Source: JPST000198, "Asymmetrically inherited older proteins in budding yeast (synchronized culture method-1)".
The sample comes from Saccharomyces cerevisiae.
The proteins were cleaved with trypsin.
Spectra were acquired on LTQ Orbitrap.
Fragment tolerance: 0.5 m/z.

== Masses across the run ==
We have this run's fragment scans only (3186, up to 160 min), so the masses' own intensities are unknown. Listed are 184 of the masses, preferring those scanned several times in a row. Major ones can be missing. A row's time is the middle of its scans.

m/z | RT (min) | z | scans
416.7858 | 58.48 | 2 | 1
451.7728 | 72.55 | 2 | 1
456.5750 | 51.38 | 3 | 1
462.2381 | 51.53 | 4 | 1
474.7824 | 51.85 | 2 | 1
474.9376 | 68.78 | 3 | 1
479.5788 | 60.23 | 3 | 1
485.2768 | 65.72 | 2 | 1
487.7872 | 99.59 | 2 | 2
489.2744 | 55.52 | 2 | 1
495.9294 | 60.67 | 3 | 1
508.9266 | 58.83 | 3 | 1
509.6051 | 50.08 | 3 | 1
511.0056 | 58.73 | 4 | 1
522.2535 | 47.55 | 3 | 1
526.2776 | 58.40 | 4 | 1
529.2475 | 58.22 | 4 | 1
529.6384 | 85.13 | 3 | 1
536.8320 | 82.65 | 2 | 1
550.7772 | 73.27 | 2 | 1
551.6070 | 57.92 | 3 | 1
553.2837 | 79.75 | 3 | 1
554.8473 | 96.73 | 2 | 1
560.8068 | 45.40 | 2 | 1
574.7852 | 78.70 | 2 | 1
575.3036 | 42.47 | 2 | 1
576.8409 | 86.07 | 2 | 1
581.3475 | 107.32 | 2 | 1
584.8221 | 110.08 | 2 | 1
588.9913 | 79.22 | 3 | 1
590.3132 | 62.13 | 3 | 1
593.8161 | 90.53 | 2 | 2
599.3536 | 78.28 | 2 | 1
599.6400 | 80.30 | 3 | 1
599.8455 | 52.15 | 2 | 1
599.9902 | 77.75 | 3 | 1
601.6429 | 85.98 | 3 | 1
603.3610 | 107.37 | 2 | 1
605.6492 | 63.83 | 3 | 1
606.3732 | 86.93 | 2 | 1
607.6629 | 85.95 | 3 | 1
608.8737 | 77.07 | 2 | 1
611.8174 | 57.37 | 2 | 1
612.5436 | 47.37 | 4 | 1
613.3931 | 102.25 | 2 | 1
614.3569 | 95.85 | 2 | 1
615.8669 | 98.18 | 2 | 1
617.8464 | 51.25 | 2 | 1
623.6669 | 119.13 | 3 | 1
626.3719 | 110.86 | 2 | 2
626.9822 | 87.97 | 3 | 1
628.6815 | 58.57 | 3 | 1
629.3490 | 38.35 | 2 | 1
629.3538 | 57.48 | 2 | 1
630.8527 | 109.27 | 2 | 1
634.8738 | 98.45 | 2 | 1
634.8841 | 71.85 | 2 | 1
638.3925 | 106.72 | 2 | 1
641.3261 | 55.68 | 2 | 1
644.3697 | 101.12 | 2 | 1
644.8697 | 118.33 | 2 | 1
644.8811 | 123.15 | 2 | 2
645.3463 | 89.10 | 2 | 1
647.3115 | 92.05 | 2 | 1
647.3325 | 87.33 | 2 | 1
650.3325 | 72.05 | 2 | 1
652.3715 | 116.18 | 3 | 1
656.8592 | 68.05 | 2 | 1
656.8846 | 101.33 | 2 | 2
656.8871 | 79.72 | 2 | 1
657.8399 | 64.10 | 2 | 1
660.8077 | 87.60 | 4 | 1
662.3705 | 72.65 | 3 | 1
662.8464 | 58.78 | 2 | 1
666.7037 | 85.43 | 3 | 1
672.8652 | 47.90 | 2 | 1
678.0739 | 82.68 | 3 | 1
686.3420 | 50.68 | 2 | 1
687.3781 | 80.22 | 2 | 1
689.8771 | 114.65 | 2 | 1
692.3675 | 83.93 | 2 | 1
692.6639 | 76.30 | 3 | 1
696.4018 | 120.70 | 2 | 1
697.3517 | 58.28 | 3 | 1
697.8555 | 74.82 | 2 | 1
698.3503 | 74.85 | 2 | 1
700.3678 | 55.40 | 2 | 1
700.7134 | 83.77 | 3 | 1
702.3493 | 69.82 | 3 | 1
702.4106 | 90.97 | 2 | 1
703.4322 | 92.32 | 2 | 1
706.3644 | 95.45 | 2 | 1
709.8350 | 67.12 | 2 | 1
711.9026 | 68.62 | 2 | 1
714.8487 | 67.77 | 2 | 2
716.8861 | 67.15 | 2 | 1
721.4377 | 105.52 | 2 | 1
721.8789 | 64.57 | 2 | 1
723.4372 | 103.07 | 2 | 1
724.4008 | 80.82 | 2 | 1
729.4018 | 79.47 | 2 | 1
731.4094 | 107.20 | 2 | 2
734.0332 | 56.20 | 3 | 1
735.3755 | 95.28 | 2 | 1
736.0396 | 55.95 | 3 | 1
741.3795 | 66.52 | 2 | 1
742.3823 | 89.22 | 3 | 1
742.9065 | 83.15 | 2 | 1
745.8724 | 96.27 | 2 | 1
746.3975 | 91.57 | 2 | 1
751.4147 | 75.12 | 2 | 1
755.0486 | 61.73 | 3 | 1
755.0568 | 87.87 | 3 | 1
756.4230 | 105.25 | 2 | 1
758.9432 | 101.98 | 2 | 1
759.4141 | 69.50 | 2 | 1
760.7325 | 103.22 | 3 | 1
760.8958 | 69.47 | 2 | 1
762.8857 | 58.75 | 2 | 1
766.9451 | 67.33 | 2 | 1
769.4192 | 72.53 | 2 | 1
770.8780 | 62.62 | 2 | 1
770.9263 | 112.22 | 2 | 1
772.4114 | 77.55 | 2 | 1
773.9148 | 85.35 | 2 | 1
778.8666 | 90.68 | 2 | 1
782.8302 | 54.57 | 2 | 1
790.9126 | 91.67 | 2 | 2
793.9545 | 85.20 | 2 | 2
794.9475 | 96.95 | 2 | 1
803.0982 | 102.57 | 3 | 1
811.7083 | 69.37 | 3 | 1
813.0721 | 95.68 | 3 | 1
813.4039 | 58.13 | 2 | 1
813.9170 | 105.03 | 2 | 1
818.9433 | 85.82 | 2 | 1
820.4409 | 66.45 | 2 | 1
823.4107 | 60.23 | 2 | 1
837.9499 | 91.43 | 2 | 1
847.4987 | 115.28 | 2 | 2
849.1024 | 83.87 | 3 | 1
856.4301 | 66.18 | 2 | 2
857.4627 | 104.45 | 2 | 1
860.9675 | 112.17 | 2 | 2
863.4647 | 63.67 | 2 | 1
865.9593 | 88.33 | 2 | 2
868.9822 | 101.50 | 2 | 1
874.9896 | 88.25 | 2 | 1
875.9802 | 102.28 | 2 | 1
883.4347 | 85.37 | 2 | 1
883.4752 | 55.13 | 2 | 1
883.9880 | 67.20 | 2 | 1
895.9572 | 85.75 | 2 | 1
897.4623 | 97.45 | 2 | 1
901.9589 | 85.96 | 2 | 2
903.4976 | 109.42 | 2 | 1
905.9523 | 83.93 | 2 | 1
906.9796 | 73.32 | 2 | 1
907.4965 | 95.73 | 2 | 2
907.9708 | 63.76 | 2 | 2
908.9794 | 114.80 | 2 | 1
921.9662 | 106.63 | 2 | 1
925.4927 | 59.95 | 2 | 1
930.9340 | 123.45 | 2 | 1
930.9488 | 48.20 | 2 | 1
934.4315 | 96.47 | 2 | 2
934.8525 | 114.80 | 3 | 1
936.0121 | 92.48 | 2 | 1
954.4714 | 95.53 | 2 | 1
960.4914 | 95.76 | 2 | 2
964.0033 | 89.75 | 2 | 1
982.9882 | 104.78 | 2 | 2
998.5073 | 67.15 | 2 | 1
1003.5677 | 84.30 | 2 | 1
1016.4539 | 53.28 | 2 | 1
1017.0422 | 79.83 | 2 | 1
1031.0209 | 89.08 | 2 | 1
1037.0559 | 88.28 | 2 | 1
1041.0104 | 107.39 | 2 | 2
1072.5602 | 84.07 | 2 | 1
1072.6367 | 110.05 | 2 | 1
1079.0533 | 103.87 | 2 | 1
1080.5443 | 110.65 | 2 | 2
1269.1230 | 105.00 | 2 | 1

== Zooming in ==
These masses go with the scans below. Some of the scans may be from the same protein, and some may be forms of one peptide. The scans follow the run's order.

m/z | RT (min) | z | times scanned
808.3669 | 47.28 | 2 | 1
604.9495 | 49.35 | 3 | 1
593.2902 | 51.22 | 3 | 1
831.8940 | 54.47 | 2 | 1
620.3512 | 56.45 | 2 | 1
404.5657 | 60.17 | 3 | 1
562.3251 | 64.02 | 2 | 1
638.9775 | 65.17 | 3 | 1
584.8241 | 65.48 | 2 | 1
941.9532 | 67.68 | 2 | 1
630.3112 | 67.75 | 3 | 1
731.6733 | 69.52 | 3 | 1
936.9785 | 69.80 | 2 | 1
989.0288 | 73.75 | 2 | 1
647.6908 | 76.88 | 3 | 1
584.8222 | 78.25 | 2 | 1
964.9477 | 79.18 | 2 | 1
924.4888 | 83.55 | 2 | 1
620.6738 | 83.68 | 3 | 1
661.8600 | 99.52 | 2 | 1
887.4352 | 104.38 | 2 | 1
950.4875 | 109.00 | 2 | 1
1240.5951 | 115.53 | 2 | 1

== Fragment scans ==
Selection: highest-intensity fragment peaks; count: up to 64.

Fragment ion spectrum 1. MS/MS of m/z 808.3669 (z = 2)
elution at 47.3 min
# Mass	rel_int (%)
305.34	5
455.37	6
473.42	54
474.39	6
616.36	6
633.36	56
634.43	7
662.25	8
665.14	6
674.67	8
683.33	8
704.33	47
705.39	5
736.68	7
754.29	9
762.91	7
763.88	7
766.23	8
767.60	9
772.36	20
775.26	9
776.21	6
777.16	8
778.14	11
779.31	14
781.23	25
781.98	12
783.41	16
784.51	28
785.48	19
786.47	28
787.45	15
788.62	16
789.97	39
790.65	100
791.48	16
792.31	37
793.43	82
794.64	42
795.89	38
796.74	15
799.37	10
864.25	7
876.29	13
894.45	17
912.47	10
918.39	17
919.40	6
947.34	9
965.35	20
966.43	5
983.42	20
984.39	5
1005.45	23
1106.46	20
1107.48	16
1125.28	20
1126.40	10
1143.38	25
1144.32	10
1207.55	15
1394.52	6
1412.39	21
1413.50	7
Labelled peaks: 305.34 is y3, 455.37 is y5-H2O, 473.42 is y5, 474.39 is y5 iso1, 616.36 is y6-NH3, 633.36 is y6, 634.43 is y6 iso1, 683.33 is y14(2+), 704.33 is y7, 705.39 is y7 iso1, 799.37 is precursor-H2O(2+), 894.45 is b9-H2O, 912.47 is b9, 918.39 is y9, 919.40 is y9 iso1, 965.35 is b10-H2O, 983.42 is b10, 984.39 is b10 iso1, 1005.45 is y10, 1106.46 is y11, 1107.48 is y11 iso1, 1143.38 is b11, 1144.32 is b11 iso1, 1207.55 is y12, 1394.52 is b14-H2O
Proposed sequence: SYSATTSDVAC[Carbamidomethyl]PATGK (99%)
Protein: 1,3-beta-glucanosyltransferase GAS1 (GAS1, P22146)

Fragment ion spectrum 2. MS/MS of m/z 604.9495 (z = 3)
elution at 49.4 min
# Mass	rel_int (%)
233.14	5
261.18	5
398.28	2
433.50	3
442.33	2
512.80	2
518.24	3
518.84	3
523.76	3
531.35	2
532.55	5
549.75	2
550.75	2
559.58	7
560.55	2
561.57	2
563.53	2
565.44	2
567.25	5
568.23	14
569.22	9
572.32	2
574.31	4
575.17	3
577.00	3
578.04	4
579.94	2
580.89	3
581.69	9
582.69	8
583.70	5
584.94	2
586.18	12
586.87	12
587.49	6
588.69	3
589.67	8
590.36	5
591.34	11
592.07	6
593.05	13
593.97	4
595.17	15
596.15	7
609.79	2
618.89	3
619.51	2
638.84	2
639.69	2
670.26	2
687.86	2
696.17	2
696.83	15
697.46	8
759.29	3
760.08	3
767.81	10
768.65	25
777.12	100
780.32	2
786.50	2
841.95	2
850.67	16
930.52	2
Labelled peaks: 233.14 is a2, 618.89 is y10(2+), 696.83 is y12(2+), 767.81 is b13-H2O(2+) or y13-H2O(2+), 768.65 is b13-NH3(2+) or y13-NH3(2+), 777.12 is y13(2+) or b13(2+), 850.67 is y14(2+), 930.52 is b8
Proposed sequence: LFC[Carbamidomethyl]GVHTDEDIQHNK (99%)
Protein: Ethanolamine-phosphate cytidylyltransferase (ECT1, P33412)

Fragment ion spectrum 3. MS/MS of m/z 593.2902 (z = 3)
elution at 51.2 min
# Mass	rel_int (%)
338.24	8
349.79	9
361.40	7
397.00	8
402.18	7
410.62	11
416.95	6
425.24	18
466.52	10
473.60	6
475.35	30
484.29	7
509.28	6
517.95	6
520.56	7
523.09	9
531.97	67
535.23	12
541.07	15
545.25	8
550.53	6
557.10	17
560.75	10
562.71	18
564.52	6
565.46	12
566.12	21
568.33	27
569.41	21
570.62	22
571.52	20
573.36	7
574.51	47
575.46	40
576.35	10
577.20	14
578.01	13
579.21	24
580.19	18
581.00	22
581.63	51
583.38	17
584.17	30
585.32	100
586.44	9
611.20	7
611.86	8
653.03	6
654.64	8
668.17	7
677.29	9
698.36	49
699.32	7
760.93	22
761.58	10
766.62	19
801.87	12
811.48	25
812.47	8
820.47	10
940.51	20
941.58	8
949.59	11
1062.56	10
Labelled peaks: 338.24 is y2, 349.79 is y5(2+), 425.24 is y3, 484.29 is b8(2+), 520.56 is y8(2+), 531.97 is b9-H2O(2+), 541.07 is b9(2+), 583.38 is a5, 585.32 is y4, 586.44 is y4 iso1, 611.20 is b5, 653.03 is y10(2+), 677.29 is b11(2+), 698.36 is y5, 699.32 is y5 iso1, 760.93 is y12(2+), 811.48 is y6, 812.47 is y6 iso1, 820.47 is b7-H2O, 940.51 is y7, 941.58 is y7 iso1, 1062.56 is b9-H2O
Proposed sequence: EKSEHQVELIC[Carbamidomethyl]SYR (99%)
Protein: Protein BMH1 (BMH1, P29311)

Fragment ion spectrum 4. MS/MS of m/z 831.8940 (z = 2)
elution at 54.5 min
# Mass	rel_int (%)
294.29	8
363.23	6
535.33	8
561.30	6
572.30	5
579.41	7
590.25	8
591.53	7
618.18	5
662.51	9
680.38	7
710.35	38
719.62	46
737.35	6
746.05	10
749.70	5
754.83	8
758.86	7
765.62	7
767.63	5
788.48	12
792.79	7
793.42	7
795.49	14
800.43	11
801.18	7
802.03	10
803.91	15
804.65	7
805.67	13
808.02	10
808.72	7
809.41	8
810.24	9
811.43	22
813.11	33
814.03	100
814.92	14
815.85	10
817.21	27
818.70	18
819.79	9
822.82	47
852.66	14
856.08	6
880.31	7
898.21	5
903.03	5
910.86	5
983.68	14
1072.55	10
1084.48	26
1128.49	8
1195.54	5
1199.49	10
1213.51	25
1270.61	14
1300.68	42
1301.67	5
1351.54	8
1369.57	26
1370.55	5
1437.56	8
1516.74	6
Labelled peaks: 294.29 is y2, 363.23 is b4, 535.33 is y5, 561.30 is b6-H2O, 579.41 is b6, 662.51 is b7-H2O, 680.38 is b7, 710.35 is y13-H2O(2+), 719.62 is y13(2+), 746.05 is y14-H2O(2+), 754.83 is y14(2+), 765.62 is y7, 793.42 is b8-H2O, 811.43 is b8, 822.82 is precursor-H2O(2+), 852.66 is y8, 880.31 is b9-H2O, 983.68 is y9, 1084.48 is y10, 1128.49 is b11, 1195.54 is y11-H2O, 1199.49 is b12, 1213.51 is y11, 1270.61 is b13, 1300.68 is y12, 1301.67 is y12 iso1, 1351.54 is b14-H2O, 1369.57 is b14, 1370.55 is b14 iso1, 1437.56 is y13, 1516.74 is b15
Proposed sequence: GPAHSETMSTEAAVFK (99%)
Protein: U3 small nucleolar RNA-associated protein 22 (UTP22, P53254)

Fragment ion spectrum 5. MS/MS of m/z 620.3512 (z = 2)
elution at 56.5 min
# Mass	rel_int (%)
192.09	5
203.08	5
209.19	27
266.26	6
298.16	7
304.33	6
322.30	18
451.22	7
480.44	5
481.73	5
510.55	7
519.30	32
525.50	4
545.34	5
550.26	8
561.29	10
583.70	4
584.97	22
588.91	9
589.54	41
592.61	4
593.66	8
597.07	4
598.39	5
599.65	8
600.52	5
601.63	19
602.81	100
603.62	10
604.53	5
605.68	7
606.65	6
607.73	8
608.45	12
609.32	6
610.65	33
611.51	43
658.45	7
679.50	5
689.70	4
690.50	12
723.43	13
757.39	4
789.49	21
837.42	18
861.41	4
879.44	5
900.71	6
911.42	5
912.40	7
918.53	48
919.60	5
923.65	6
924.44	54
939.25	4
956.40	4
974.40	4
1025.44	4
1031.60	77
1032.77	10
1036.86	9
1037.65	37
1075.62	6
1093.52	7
Labelled peaks: 209.19 is b2, 304.33 is b3-H2O, 322.30 is b3, 451.22 is b4, 550.26 is b5, 561.29 is y5, 584.97 is y10(2+), 611.51 is precursor-H2O(2+), 679.50 is b6, 690.50 is y6, 789.49 is y7, 861.41 is b8-H2O, 879.44 is b8, 918.53 is y8, 919.60 is y8 iso1, 1031.60 is y9, 1032.77 is y9 iso1, 1075.62 is b10-H2O, 1093.52 is b10
Proposed sequence: AHLEVETVTIK (99%)
Protein: Homocysteine/cysteine synthase (HSU1, Q12198)

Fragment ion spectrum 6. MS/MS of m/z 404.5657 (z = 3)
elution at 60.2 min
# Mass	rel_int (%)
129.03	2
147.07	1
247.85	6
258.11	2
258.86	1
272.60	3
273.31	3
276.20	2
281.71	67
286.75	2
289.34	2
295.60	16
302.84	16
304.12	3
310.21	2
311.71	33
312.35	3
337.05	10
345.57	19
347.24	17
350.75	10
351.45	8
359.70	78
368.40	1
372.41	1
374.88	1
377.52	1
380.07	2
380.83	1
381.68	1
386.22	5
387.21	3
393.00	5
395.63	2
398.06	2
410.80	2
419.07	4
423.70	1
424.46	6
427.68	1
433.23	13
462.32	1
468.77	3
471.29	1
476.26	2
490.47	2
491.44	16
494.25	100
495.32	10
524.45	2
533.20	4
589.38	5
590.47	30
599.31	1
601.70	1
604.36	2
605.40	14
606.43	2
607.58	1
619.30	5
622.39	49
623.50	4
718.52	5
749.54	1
Labelled peaks: 295.60 is b5(2+), 312.35 is y5(2+), 347.24 is y3, 350.75 is b6-H2O(2+), 359.70 is b6(2+), 433.23 is b7(2+), 476.26 is y4-H2O, 494.25 is y4, 495.32 is y4 iso1, 589.38 is b5, 605.40 is y5-H2O, 606.43 is y5-H2O iso1, 718.52 is b6
Proposed sequence: QIPLHEFVTK (95%)
Protein: Medium-chain fatty acid ethyl ester synthase/esterase 1 (EEB1, Q02891)

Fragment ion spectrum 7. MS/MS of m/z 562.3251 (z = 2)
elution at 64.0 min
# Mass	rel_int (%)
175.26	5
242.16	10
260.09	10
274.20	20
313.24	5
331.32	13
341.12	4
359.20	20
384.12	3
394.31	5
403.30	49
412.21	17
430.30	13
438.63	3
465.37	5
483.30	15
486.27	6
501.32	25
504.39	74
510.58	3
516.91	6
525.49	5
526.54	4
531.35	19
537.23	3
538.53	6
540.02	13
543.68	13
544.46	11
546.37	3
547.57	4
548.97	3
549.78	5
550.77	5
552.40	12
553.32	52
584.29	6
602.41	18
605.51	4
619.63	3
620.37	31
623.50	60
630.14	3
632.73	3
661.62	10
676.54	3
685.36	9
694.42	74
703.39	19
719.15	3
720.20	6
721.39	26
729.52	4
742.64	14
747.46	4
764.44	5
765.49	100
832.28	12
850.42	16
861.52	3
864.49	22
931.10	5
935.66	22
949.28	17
Labelled peaks: none
Proposed sequence: no confident match

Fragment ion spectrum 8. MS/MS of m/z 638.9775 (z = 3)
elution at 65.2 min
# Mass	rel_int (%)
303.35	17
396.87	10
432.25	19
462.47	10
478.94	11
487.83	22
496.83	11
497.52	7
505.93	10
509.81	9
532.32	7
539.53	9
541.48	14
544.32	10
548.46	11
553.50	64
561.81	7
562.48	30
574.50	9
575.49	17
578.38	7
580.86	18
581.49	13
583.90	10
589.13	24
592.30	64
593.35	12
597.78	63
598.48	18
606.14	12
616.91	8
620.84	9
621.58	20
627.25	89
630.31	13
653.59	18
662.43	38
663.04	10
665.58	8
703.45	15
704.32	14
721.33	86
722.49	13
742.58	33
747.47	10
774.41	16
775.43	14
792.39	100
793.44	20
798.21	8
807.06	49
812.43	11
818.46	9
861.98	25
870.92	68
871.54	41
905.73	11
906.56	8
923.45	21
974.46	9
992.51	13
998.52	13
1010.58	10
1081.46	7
Labelled peaks: 303.35 is y2, 396.87 is y6(2+), 432.25 is y3, 462.47 is y7(2+), 487.83 is b10-H2O(2+), 496.83 is b10(2+) or y8-H2O(2+), 505.93 is y8(2+), 553.50 is b11-H2O(2+), 562.48 is b11(2+), 592.30 is y4, 593.35 is y4 iso1, 597.78 is b12(2+), 662.43 is b13(2+), 721.33 is y5, 722.49 is y5 iso1, 742.58 is b14(2+), 747.47 is b7, 774.41 is y6-H2O, 792.39 is y6, 793.44 is y6 iso1, 807.06 is b15(2+), 818.46 is b8, 861.98 is b16-H2O(2+), 870.92 is b16(2+), 923.45 is y7, 992.51 is b10, 1010.58 is y8
Proposed sequence: VGHINIIASSMAEC[Carbamidomethyl]EQR (99%)
Protein: Phosphoribosylaminoimidazole carboxylase (ADE2, P21264)

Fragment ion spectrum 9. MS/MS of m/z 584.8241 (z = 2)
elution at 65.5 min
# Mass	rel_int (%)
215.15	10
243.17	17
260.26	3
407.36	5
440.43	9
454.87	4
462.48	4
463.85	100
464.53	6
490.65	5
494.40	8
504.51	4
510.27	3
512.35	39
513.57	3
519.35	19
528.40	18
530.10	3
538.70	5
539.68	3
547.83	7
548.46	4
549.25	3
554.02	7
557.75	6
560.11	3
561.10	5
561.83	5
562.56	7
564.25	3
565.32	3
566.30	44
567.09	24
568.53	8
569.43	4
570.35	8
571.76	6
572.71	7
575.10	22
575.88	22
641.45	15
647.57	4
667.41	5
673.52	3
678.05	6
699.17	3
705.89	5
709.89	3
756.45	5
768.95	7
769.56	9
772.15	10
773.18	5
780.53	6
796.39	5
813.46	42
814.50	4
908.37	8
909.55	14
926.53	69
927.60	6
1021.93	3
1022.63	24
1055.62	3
Labelled peaks: 215.15 is a2, 243.17 is b2, 260.26 is y2, 407.36 is y7(2+), 463.85 is y8(2+), 504.51 is y4, 510.27 is b5-H2O, 519.35 is y9-H2O(2+), 528.40 is b5 or y9(2+), 641.45 is y5, 756.45 is y6, 796.39 is b7, 813.46 is y7, 814.50 is y7 iso1, 909.55 is b8, 926.53 is y8, 927.60 is y8 iso1, 1022.63 is b9, 1055.62 is y9
Proposed sequence: IELGDHMIIK (99%)
Protein: Oxysterol-binding protein homolog 6 (OSH6, Q02201)

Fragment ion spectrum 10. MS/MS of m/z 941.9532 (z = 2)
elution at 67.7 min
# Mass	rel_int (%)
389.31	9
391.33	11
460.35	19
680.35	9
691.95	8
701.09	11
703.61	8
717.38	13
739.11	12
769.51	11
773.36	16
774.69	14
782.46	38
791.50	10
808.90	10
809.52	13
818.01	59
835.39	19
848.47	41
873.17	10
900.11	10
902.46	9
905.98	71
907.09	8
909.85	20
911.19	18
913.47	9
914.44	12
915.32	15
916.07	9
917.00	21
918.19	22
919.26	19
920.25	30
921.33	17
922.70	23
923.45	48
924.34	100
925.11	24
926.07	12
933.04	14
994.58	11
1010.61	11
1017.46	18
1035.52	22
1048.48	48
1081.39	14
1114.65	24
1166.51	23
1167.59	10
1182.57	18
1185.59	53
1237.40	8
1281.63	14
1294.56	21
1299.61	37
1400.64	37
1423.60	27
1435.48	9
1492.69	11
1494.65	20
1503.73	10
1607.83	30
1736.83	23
Labelled peaks: 389.31 is y3, 460.35 is y4, 680.35 is b6-H2O, 701.09 is y12(2+), 717.38 is y6, 782.46 is y13(2+), 818.01 is y14(2+), 835.39 is b7, 848.47 is y7, 933.04 is precursor-H2O(2+), 1017.46 is b9-H2O, 1035.52 is b9, 1048.48 is y9, 1166.51 is b10, 1185.59 is y10, 1281.63 is y11-H2O, 1294.56 is b11, 1299.61 is y11, 1400.64 is y12, 1423.60 is b12, 1494.65 is b13, 1607.83 is b14, 1736.83 is b15
Proposed sequence: TFAYTNHTVMQEALEK (99%)
Protein: Glycogen phosphorylase (GPH1, P06738)

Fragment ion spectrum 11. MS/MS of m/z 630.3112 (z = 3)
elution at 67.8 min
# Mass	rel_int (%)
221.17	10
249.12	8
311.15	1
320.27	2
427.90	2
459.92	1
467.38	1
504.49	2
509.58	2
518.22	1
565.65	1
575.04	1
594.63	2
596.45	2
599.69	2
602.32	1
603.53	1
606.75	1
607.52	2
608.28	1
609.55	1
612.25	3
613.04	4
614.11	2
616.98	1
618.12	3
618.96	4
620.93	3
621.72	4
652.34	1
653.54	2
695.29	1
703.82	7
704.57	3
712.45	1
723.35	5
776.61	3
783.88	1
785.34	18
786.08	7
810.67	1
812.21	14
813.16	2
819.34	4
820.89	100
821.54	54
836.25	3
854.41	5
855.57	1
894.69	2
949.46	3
Compared with scan 10, the neutral mass is about 6.02 Da heavier. Shifted by that mass, divided by the ion's charge: scan 10's y6 to 723.35, y7 to 854.41, y13(2+) to 785.34, y14(2+) to 820.89.
Labelled peaks: 221.17 is a2, 249.12 is b2, 320.27 is b3, 723.35 is y6, 785.34 is y13(2+), 812.21 is y14-H2O(2+), 820.89 is y14(2+), 854.41 is y7, 855.57 is y7 iso1
Proposed sequence: TFAYTNHTVMQEALEK[Label:13C(6)] (99%)
Protein: Glycogen phosphorylase (GPH1, P06738)

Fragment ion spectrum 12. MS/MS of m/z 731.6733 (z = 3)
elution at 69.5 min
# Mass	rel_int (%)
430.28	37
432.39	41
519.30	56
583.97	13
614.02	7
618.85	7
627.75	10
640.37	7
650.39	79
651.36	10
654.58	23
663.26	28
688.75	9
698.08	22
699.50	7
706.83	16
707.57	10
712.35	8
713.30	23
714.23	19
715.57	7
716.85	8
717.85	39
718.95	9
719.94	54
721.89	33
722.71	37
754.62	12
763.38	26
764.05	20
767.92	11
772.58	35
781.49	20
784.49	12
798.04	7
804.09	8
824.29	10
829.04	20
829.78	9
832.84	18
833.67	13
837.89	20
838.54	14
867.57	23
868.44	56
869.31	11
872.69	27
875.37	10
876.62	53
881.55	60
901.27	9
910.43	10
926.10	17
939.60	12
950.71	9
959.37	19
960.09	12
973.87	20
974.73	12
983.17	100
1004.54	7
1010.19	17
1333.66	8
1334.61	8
Labelled peaks: 432.39 is y4, 519.30 is y5, 618.85 is b11-H2O(2+), 627.75 is b11(2+), 650.39 is y6, 651.36 is y6 iso1, 654.58 is b12-H2O(2+), 663.26 is b12(2+), 706.83 is b13(2+) or y13-H2O(2+), 772.58 is b14(2+), 781.49 is y7, 784.49 is y14(2+), 829.04 is b15-H2O(2+), 832.84 is y15(2+), 837.89 is b15(2+), 867.57 is y16-H2O(2+), 868.44 is y8, 869.31 is y8 iso1, 876.62 is y16(2+), 881.55 is b16(2+), 926.10 is y17(2+), 939.60 is y9, 959.37 is b18(2+), 983.17 is y18(2+), 1010.19 is b19(2+)
Proposed sequence: VENVSPHFNETASMMSGVTR (99%)
Protein: Protein CASP (COY1, P34237)

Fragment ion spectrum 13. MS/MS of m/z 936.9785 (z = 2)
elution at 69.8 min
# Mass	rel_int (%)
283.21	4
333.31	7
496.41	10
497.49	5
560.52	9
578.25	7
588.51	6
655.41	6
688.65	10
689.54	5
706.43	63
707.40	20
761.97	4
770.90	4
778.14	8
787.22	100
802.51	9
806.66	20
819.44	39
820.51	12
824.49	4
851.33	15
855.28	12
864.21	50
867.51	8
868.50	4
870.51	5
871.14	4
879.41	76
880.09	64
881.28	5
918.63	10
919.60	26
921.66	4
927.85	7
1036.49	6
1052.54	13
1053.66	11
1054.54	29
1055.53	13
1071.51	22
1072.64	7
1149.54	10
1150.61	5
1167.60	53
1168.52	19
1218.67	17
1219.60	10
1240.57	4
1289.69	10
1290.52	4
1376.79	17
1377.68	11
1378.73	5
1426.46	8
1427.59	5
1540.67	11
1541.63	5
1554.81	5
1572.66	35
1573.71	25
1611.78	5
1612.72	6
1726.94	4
Labelled peaks: 283.21 is b3-H2O, 333.31 is y3, 496.41 is y4, 655.41 is b7, 706.43 is y6, 707.40 is y6 iso1, 770.90 is b14(2+), 787.22 is y14(2+), 802.51 is b8, 806.66 is b15(2+), 819.44 is y7, 820.51 is y7 iso1, 851.33 is y15(2+), 864.21 is b16(2+), 870.51 is y16-H2O(2+), 879.41 is y16(2+), 1036.49 is b10-H2O, 1054.54 is b10, 1055.53 is b10 iso1, 1071.51 is y9, 1072.64 is y9 iso1, 1149.54 is b11-H2O, 1167.60 is b11, 1168.52 is b11 iso1, 1218.67 is y10, 1219.60 is y10 iso1, 1289.69 is y11, 1290.52 is y11 iso1, 1376.79 is y12, 1540.67 is b14, 1541.63 is b14 iso1, 1554.81 is y14-H2O, 1572.66 is y14, 1573.71 is y14 iso1, 1611.78 is b15, 1612.72 is b15 iso1, 1726.94 is b16
Proposed sequence: DGKPVSAFHDIPLYADK (99%)
Protein: Inorganic pyrophosphatase (IPP1, P00817)

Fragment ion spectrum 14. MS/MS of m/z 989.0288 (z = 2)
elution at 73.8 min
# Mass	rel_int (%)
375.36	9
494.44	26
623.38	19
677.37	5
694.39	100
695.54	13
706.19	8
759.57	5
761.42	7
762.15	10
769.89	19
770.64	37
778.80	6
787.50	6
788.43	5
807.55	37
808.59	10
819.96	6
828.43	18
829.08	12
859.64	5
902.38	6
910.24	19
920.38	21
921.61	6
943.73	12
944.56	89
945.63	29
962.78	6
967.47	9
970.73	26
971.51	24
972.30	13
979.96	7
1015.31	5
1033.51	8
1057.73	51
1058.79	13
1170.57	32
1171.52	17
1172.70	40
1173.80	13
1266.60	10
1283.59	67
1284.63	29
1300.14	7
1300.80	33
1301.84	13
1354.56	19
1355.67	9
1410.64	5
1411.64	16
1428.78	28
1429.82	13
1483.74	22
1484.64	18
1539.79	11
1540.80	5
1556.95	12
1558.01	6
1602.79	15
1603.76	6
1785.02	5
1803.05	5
Labelled peaks: 494.44 is y4, 623.38 is y5, 694.39 is y6, 695.54 is y6 iso1, 769.89 is y13-H2O(2+), 778.80 is y13(2+), 787.50 is b7-H2O, 807.55 is y7, 808.59 is y7 iso1, 828.43 is y14(2+), 902.38 is b8-H2O, 910.24 is y15(2+), 920.38 is b8, 944.56 is y8, 945.63 is y8 iso1, 979.96 is precursor-H2O(2+), 1033.51 is b9, 1057.73 is y9, 1058.79 is y9 iso1, 1170.57 is b10, 1171.52 is b10 iso1, 1172.70 is y10, 1173.80 is y10 iso1, 1266.60 is b11-NH3, 1283.59 is b11, 1284.63 is b11 iso1, 1300.80 is y11, 1301.84 is y11 iso1, 1354.56 is b12, 1355.67 is b12 iso1, 1428.78 is y12, 1429.82 is y12 iso1, 1483.74 is b13, 1484.64 is b13 iso1, 1539.79 is y13-NH3, 1540.80 is y13-NH3 iso1, 1556.95 is y13, 1558.01 is y13 iso1
Proposed sequence: TGYVQQQDIHIAELTVR[Label:13C(6)] (99%)
Protein: Protein SNQ2 (SNQ2, P32568)

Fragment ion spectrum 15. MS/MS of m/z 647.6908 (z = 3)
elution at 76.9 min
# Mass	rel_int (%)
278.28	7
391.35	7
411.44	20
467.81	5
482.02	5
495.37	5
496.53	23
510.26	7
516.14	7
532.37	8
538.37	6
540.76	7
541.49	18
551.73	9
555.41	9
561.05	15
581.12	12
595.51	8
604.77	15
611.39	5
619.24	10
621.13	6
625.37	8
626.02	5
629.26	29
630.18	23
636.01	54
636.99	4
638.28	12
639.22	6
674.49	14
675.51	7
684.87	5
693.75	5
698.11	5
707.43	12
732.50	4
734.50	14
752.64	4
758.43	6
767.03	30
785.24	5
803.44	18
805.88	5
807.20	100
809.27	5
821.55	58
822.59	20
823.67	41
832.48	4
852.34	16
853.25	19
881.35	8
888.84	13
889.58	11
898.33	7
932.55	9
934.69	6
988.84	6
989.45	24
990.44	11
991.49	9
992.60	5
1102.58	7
Labelled peaks: 467.81 is y8(2+), 496.53 is y9(2+), 510.26 is y4, 561.05 is y10(2+) or b10(2+), 581.12 is y15(3+), 595.51 is b11-H2O(2+), 604.77 is b11(2+) or y16(3+), 625.37 is y11(2+), 674.49 is b6-H2O, 707.43 is b13-H2O(2+), 734.50 is y6, 803.44 is b7-H2O or y7-H2O, 821.55 is y7 or b7, 932.55 is b8-H2O, 934.69 is y8
Proposed sequence: EAK[Label:13C(6)]PFLEEGISSHLIMK[Label:13C(6)] (99%)
Protein: T-complex protein 1 subunit eta (CCT7, P42943)

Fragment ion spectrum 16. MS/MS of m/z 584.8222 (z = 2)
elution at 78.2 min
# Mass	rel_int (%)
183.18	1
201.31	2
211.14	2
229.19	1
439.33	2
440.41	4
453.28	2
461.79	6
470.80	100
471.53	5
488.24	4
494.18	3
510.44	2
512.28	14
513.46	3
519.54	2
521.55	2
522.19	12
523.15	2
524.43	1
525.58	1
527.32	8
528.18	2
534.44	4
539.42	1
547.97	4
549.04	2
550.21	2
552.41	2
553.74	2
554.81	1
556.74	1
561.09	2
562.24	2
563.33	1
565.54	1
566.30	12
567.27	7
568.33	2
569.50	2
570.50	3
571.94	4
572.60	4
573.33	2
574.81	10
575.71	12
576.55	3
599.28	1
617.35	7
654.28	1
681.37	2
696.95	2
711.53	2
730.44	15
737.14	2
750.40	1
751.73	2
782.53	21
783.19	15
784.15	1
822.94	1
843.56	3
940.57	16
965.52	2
Labelled peaks: 201.31 is a2, 461.79 is y8-H2O(2+), 470.80 is y8(2+), 488.24 is y4, 527.32 is y9(2+), 534.44 is b5-H2O, 575.71 is precursor-H2O(2+), 617.35 is y5, 730.44 is y6, 843.56 is y7, 940.57 is y8
Proposed sequence: DLPILEFHGK (99%)
Protein: ATP-dependent RNA helicase MSS116, mitochondrial (MSS116, P15424)

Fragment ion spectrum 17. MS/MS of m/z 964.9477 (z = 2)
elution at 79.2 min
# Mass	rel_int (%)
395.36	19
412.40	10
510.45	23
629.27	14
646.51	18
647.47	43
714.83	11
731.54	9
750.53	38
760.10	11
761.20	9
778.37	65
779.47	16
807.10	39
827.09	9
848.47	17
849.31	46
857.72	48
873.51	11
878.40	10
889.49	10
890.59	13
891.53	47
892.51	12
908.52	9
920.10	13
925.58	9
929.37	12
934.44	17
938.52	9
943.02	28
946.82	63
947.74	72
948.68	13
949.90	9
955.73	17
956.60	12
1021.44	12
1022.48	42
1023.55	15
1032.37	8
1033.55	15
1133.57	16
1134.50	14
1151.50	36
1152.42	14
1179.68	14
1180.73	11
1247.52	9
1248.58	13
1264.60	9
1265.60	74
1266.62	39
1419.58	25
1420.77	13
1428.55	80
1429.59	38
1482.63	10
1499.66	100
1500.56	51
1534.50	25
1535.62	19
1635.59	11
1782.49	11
Labelled peaks: 395.36 is y3, 629.27 is y5-H2O, 647.47 is y5, 714.83 is y11(2+), 750.53 is y12(2+), 778.37 is y6 or b7, 807.10 is y13(2+), 857.72 is y14(2+), 873.51 is y7-H2O, 889.49 is b8-H2O, 891.53 is y7, 892.51 is y7 iso1, 1021.44 is b9-NH3, 1022.48 is y8, 1023.55 is y8 iso1, 1133.57 is b10-H2O, 1151.50 is y9, 1152.42 is y9 iso1, 1247.52 is y10-H2O, 1248.58 is y10-NH3, 1264.60 is b11-H2O, 1265.60 is y10, 1266.62 is y10 iso1, 1419.58 is b12, 1420.77 is b12 iso1, 1428.55 is y11, 1429.59 is y11 iso1, 1482.63 is y12-NH3, 1499.66 is y12, 1500.56 is y12 iso1, 1635.59 is b14
Proposed sequence: TNTIAYNEMLMHDTFK (99%)
Protein: ER lumen protein-retaining receptor (ERD2, P18414)

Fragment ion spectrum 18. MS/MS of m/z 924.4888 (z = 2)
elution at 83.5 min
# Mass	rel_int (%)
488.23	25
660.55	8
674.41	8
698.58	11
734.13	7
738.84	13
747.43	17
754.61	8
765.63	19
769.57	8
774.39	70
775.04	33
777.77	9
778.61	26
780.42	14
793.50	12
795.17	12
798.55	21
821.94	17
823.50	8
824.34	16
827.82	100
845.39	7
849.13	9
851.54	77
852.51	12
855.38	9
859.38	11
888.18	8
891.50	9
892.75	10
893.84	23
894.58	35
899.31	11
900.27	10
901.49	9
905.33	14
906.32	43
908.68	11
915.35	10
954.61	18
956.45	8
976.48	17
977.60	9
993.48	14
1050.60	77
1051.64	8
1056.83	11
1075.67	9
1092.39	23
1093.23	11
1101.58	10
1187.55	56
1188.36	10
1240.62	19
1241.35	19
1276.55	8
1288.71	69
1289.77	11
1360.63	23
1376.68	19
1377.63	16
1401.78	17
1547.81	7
Labelled peaks: 660.55 is y6, 747.43 is y7, 780.42 is b7-H2O, 793.50 is y15(2+), 798.55 is b7, 894.58 is y8, 954.61 is b9, 993.48 is y9, 1050.60 is y10, 1051.64 is y10 iso1, 1101.58 is b10, 1187.55 is y11, 1188.36 is y11 iso1, 1288.71 is y12, 1289.77 is y12 iso1, 1360.63 is b13, 1401.78 is y13
Proposed sequence: VYALITHGVFSGDALER (99%)
Protein: Ribose-phosphate pyrophosphokinase 5 (PRS5, Q12265)

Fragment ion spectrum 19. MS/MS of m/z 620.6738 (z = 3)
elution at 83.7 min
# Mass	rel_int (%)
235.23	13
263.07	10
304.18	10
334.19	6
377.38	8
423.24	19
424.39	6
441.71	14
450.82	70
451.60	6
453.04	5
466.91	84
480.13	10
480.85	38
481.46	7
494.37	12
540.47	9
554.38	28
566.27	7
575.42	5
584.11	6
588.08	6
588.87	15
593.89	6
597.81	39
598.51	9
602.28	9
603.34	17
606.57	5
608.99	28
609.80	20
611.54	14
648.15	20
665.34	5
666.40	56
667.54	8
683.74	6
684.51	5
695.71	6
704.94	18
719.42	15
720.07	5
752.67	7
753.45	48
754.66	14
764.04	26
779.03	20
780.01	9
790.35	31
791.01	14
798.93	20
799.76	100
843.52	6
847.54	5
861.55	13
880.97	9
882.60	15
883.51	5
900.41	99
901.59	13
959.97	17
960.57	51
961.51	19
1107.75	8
Labelled peaks: 377.38 is y7(2+), 450.82 is y8(2+), 480.85 is b9(2+), 494.37 is y4, 554.38 is b10(2+), 588.87 is b11-H2O(2+), 597.81 is b11(2+), 666.40 is y6, 667.54 is y6 iso1, 753.45 is y7, 847.54 is b8, 900.41 is y8, 901.59 is y8 iso1, 960.57 is b9, 961.51 is b9 iso1, 1107.75 is b10
Proposed sequence: SADNIK[Label:2H(4)]TLLFSATLDDK[Label:2H(4)] (45%) / none of these (55%)
Protein: ATP-dependent RNA helicase MSS116, mitochondrial (MSS116, P15424), if the peptide is right

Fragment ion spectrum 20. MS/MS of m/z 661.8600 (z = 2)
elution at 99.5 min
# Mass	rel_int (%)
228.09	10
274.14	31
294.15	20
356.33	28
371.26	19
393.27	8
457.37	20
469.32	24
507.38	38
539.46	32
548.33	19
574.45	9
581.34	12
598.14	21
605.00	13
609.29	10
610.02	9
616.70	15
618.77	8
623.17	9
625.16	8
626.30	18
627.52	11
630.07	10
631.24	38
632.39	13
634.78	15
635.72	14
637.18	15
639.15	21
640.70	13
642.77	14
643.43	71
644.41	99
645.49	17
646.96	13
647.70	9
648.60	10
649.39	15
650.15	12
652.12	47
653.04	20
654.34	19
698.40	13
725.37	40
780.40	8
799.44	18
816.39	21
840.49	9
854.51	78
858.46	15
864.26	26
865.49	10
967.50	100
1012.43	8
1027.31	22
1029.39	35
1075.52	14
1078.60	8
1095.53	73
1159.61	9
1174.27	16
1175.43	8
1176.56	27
Labelled peaks: 228.09 is b2, 294.15 is y2, 393.27 is y3, 469.32 is b4, 507.38 is y4, 539.46 is y9-H2O(2+), 548.33 is y9(2+), 581.34 is b5-NH3, 605.00 is y10(2+), 654.34 is y5, 725.37 is y6, 799.44 is b7-NH3, 816.39 is b7, 854.51 is y7, 967.50 is y8, 1012.43 is b9-NH3, 1029.39 is b9, 1095.53 is y9, 1159.61 is b10-NH3, 1176.56 is b10
Proposed sequence: NLQLEAFNVFK (99%)
Protein: Protein HYM1 (HYM1, P32464)

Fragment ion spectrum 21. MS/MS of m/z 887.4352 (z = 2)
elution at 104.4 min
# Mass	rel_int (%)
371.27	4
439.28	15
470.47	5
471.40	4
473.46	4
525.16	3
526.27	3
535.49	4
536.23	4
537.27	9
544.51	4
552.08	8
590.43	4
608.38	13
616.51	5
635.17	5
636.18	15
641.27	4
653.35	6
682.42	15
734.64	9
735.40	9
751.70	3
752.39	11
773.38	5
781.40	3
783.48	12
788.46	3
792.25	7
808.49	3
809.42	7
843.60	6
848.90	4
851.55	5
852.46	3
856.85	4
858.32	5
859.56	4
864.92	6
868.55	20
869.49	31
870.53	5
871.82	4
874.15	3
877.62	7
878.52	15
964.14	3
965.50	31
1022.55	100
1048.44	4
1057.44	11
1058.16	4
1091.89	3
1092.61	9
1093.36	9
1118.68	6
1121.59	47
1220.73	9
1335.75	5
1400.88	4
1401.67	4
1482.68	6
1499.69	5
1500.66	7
Labelled peaks: 439.28 is b3, 536.23 is b4-H2O, 537.27 is b4-NH3, 636.18 is b5-NH3, 653.35 is b5, 682.42 is y5, 735.40 is b6-NH3, 752.39 is b6, 809.42 is b7, 851.55 is y7-NH3, 868.55 is y7, 965.50 is y8, 1022.55 is y9, 1092.61 is b10, 1121.59 is y10, 1220.73 is y11, 1335.75 is y12
Proposed sequence: QYFDVVGPSVFSC[Carbamidomethyl]LR (99%)
Protein: eIF-2-alpha kinase activator GCN1 (GCN1, P33892)

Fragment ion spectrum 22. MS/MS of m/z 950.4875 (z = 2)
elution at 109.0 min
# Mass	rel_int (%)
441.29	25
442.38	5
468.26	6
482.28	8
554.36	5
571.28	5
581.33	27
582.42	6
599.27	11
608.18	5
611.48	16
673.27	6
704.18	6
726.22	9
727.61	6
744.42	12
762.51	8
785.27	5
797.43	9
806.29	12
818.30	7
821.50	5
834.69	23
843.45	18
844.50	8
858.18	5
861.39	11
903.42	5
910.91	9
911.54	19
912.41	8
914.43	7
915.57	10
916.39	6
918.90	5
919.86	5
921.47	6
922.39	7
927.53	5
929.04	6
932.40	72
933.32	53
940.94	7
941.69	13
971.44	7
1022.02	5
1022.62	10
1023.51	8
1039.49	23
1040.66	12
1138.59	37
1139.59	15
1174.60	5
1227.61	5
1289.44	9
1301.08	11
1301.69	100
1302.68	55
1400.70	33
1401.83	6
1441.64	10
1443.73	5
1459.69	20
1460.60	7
Labelled peaks: 441.29 is y3, 442.38 is y3 iso1, 482.28 is b5-H2O, 554.36 is y4, 571.28 is a6, 581.33 is b6-H2O, 582.42 is b6-H2O iso1, 599.27 is b6, 611.48 is y5, 744.42 is b7-H2O, 762.51 is b7, 797.43 is y7, 834.69 is y15(2+), 843.45 is b8-H2O, 844.50 is b8-H2O iso1, 861.39 is b8, 911.54 is y8, 912.41 is y8 iso1, 941.69 is precursor-H2O(2+), 971.44 is b9-H2O, 1039.49 is y9, 1040.66 is y9 iso1, 1138.59 is y10, 1139.59 is y10 iso1, 1174.60 is b11, 1301.69 is y11, 1302.68 is y11 iso1, 1400.70 is y12, 1401.83 is y12 iso1, 1441.64 is b14-H2O, 1459.69 is b14, 1460.60 is b14 iso1
Proposed sequence: MTGPIVYVQNADGIFFK (99%)
Protein: Phosphatidylinositol-3-phosphatase SAC1 (SAC1, P32368)

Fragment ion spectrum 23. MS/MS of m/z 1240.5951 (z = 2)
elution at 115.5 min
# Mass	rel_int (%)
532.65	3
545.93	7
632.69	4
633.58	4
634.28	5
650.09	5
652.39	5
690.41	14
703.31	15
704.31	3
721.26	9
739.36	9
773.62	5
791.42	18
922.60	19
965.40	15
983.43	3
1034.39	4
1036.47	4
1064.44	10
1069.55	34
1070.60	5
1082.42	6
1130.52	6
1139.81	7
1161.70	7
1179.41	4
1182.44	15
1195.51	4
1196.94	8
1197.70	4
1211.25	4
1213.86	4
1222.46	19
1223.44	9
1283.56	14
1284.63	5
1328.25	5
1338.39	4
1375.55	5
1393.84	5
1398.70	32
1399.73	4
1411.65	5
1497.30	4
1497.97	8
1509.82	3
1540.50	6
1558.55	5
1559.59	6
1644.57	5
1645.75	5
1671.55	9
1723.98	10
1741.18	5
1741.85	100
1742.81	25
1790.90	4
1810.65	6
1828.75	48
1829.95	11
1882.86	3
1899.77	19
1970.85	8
Labelled peaks: 634.28 is b6-H2O, 652.39 is b6, 690.41 is y8, 721.26 is b7-H2O, 739.36 is b7, 791.42 is y9, 922.60 is y10, 965.40 is b9-H2O, 983.43 is b9, 1064.44 is b10-H2O, 1069.55 is y11, 1070.60 is y11 iso1, 1082.42 is b10, 1139.81 is y22(2+), 1179.41 is b11-H2O, 1182.44 is y12, 1283.56 is y13, 1284.63 is y13 iso1, 1393.84 is b13-H2O, 1398.70 is y14, 1399.73 is y14 iso1, 1411.65 is b13, 1497.97 is y15, 1558.55 is b14, 1723.98 is y17-H2O, 1741.85 is y17, 1742.81 is y17 iso1, 1790.90 is b16, 1828.75 is y18, 1829.95 is y18 iso1, 1882.86 is y19-NH3, 1899.77 is y19, 1970.85 is y20
Proposed sequence: TTC[Carbamidomethyl]FAASPFVDTLFMTGTSGGALK (99%)
Protein: Transcriptional regulatory protein UME1 (UME1, Q03010)

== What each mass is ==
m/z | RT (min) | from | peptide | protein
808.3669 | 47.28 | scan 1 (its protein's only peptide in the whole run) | SYSATTSDVAC[Carbamidomethyl]PATGK | GAS1 (rests on one peptide)
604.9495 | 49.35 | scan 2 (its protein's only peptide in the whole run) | LFC[Carbamidomethyl]GVHTDEDIQHNK | ECT1 (rests on one peptide)
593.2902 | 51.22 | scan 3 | EKSEHQVELIC[Carbamidomethyl]SYR | BMH1
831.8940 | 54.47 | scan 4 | GPAHSETMSTEAAVFK | UTP22
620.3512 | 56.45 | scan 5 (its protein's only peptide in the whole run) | AHLEVETVTIK | HSU1 (rests on one peptide)
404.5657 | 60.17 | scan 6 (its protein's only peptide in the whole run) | QIPLHEFVTK | EEB1 (rests on one peptide)
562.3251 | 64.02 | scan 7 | unknown | -
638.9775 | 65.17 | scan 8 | VGHINIIASSMAEC[Carbamidomethyl]EQR | ADE2
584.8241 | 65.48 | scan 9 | IELGDHMIIK | OSH6
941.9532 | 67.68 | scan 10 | TFAYTNHTVMQEALEK | GPH1
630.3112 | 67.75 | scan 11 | TFAYTNHTVMQEALEK[Label:13C(6)] | GPH1
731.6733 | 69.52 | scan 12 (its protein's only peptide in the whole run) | VENVSPHFNETASMMSGVTR | COY1 (rests on one peptide)
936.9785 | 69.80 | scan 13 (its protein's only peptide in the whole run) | DGKPVSAFHDIPLYADK | IPP1 (rests on one peptide)
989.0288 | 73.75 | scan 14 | TGYVQQQDIHIAELTVR[Label:13C(6)] | SNQ2
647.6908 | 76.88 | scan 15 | EAK[Label:13C(6)]PFLEEGISSHLIMK[Label:13C(6)] | CCT7
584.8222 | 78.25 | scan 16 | DLPILEFHGK | MSS116
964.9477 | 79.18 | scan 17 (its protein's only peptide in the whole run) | TNTIAYNEMLMHDTFK | ERD2 (rests on one peptide)
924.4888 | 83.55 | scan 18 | VYALITHGVFSGDALER | PRS5
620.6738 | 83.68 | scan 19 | SADNIK[Label:2H(4)]TLLFSATLDDK[Label:2H(4)] (only a guess) | MSS116, if the peptide is right
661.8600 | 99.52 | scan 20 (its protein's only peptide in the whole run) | NLQLEAFNVFK | HYM1 (rests on one peptide)
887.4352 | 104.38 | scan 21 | QYFDVVGPSVFSC[Carbamidomethyl]LR | GCN1
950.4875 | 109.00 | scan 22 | MTGPIVYVQNADGIFFK | SAC1
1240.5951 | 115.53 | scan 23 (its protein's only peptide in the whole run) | TTC[Carbamidomethyl]FAASPFVDTLFMTGTSGGALK | UME1 (rests on one peptide)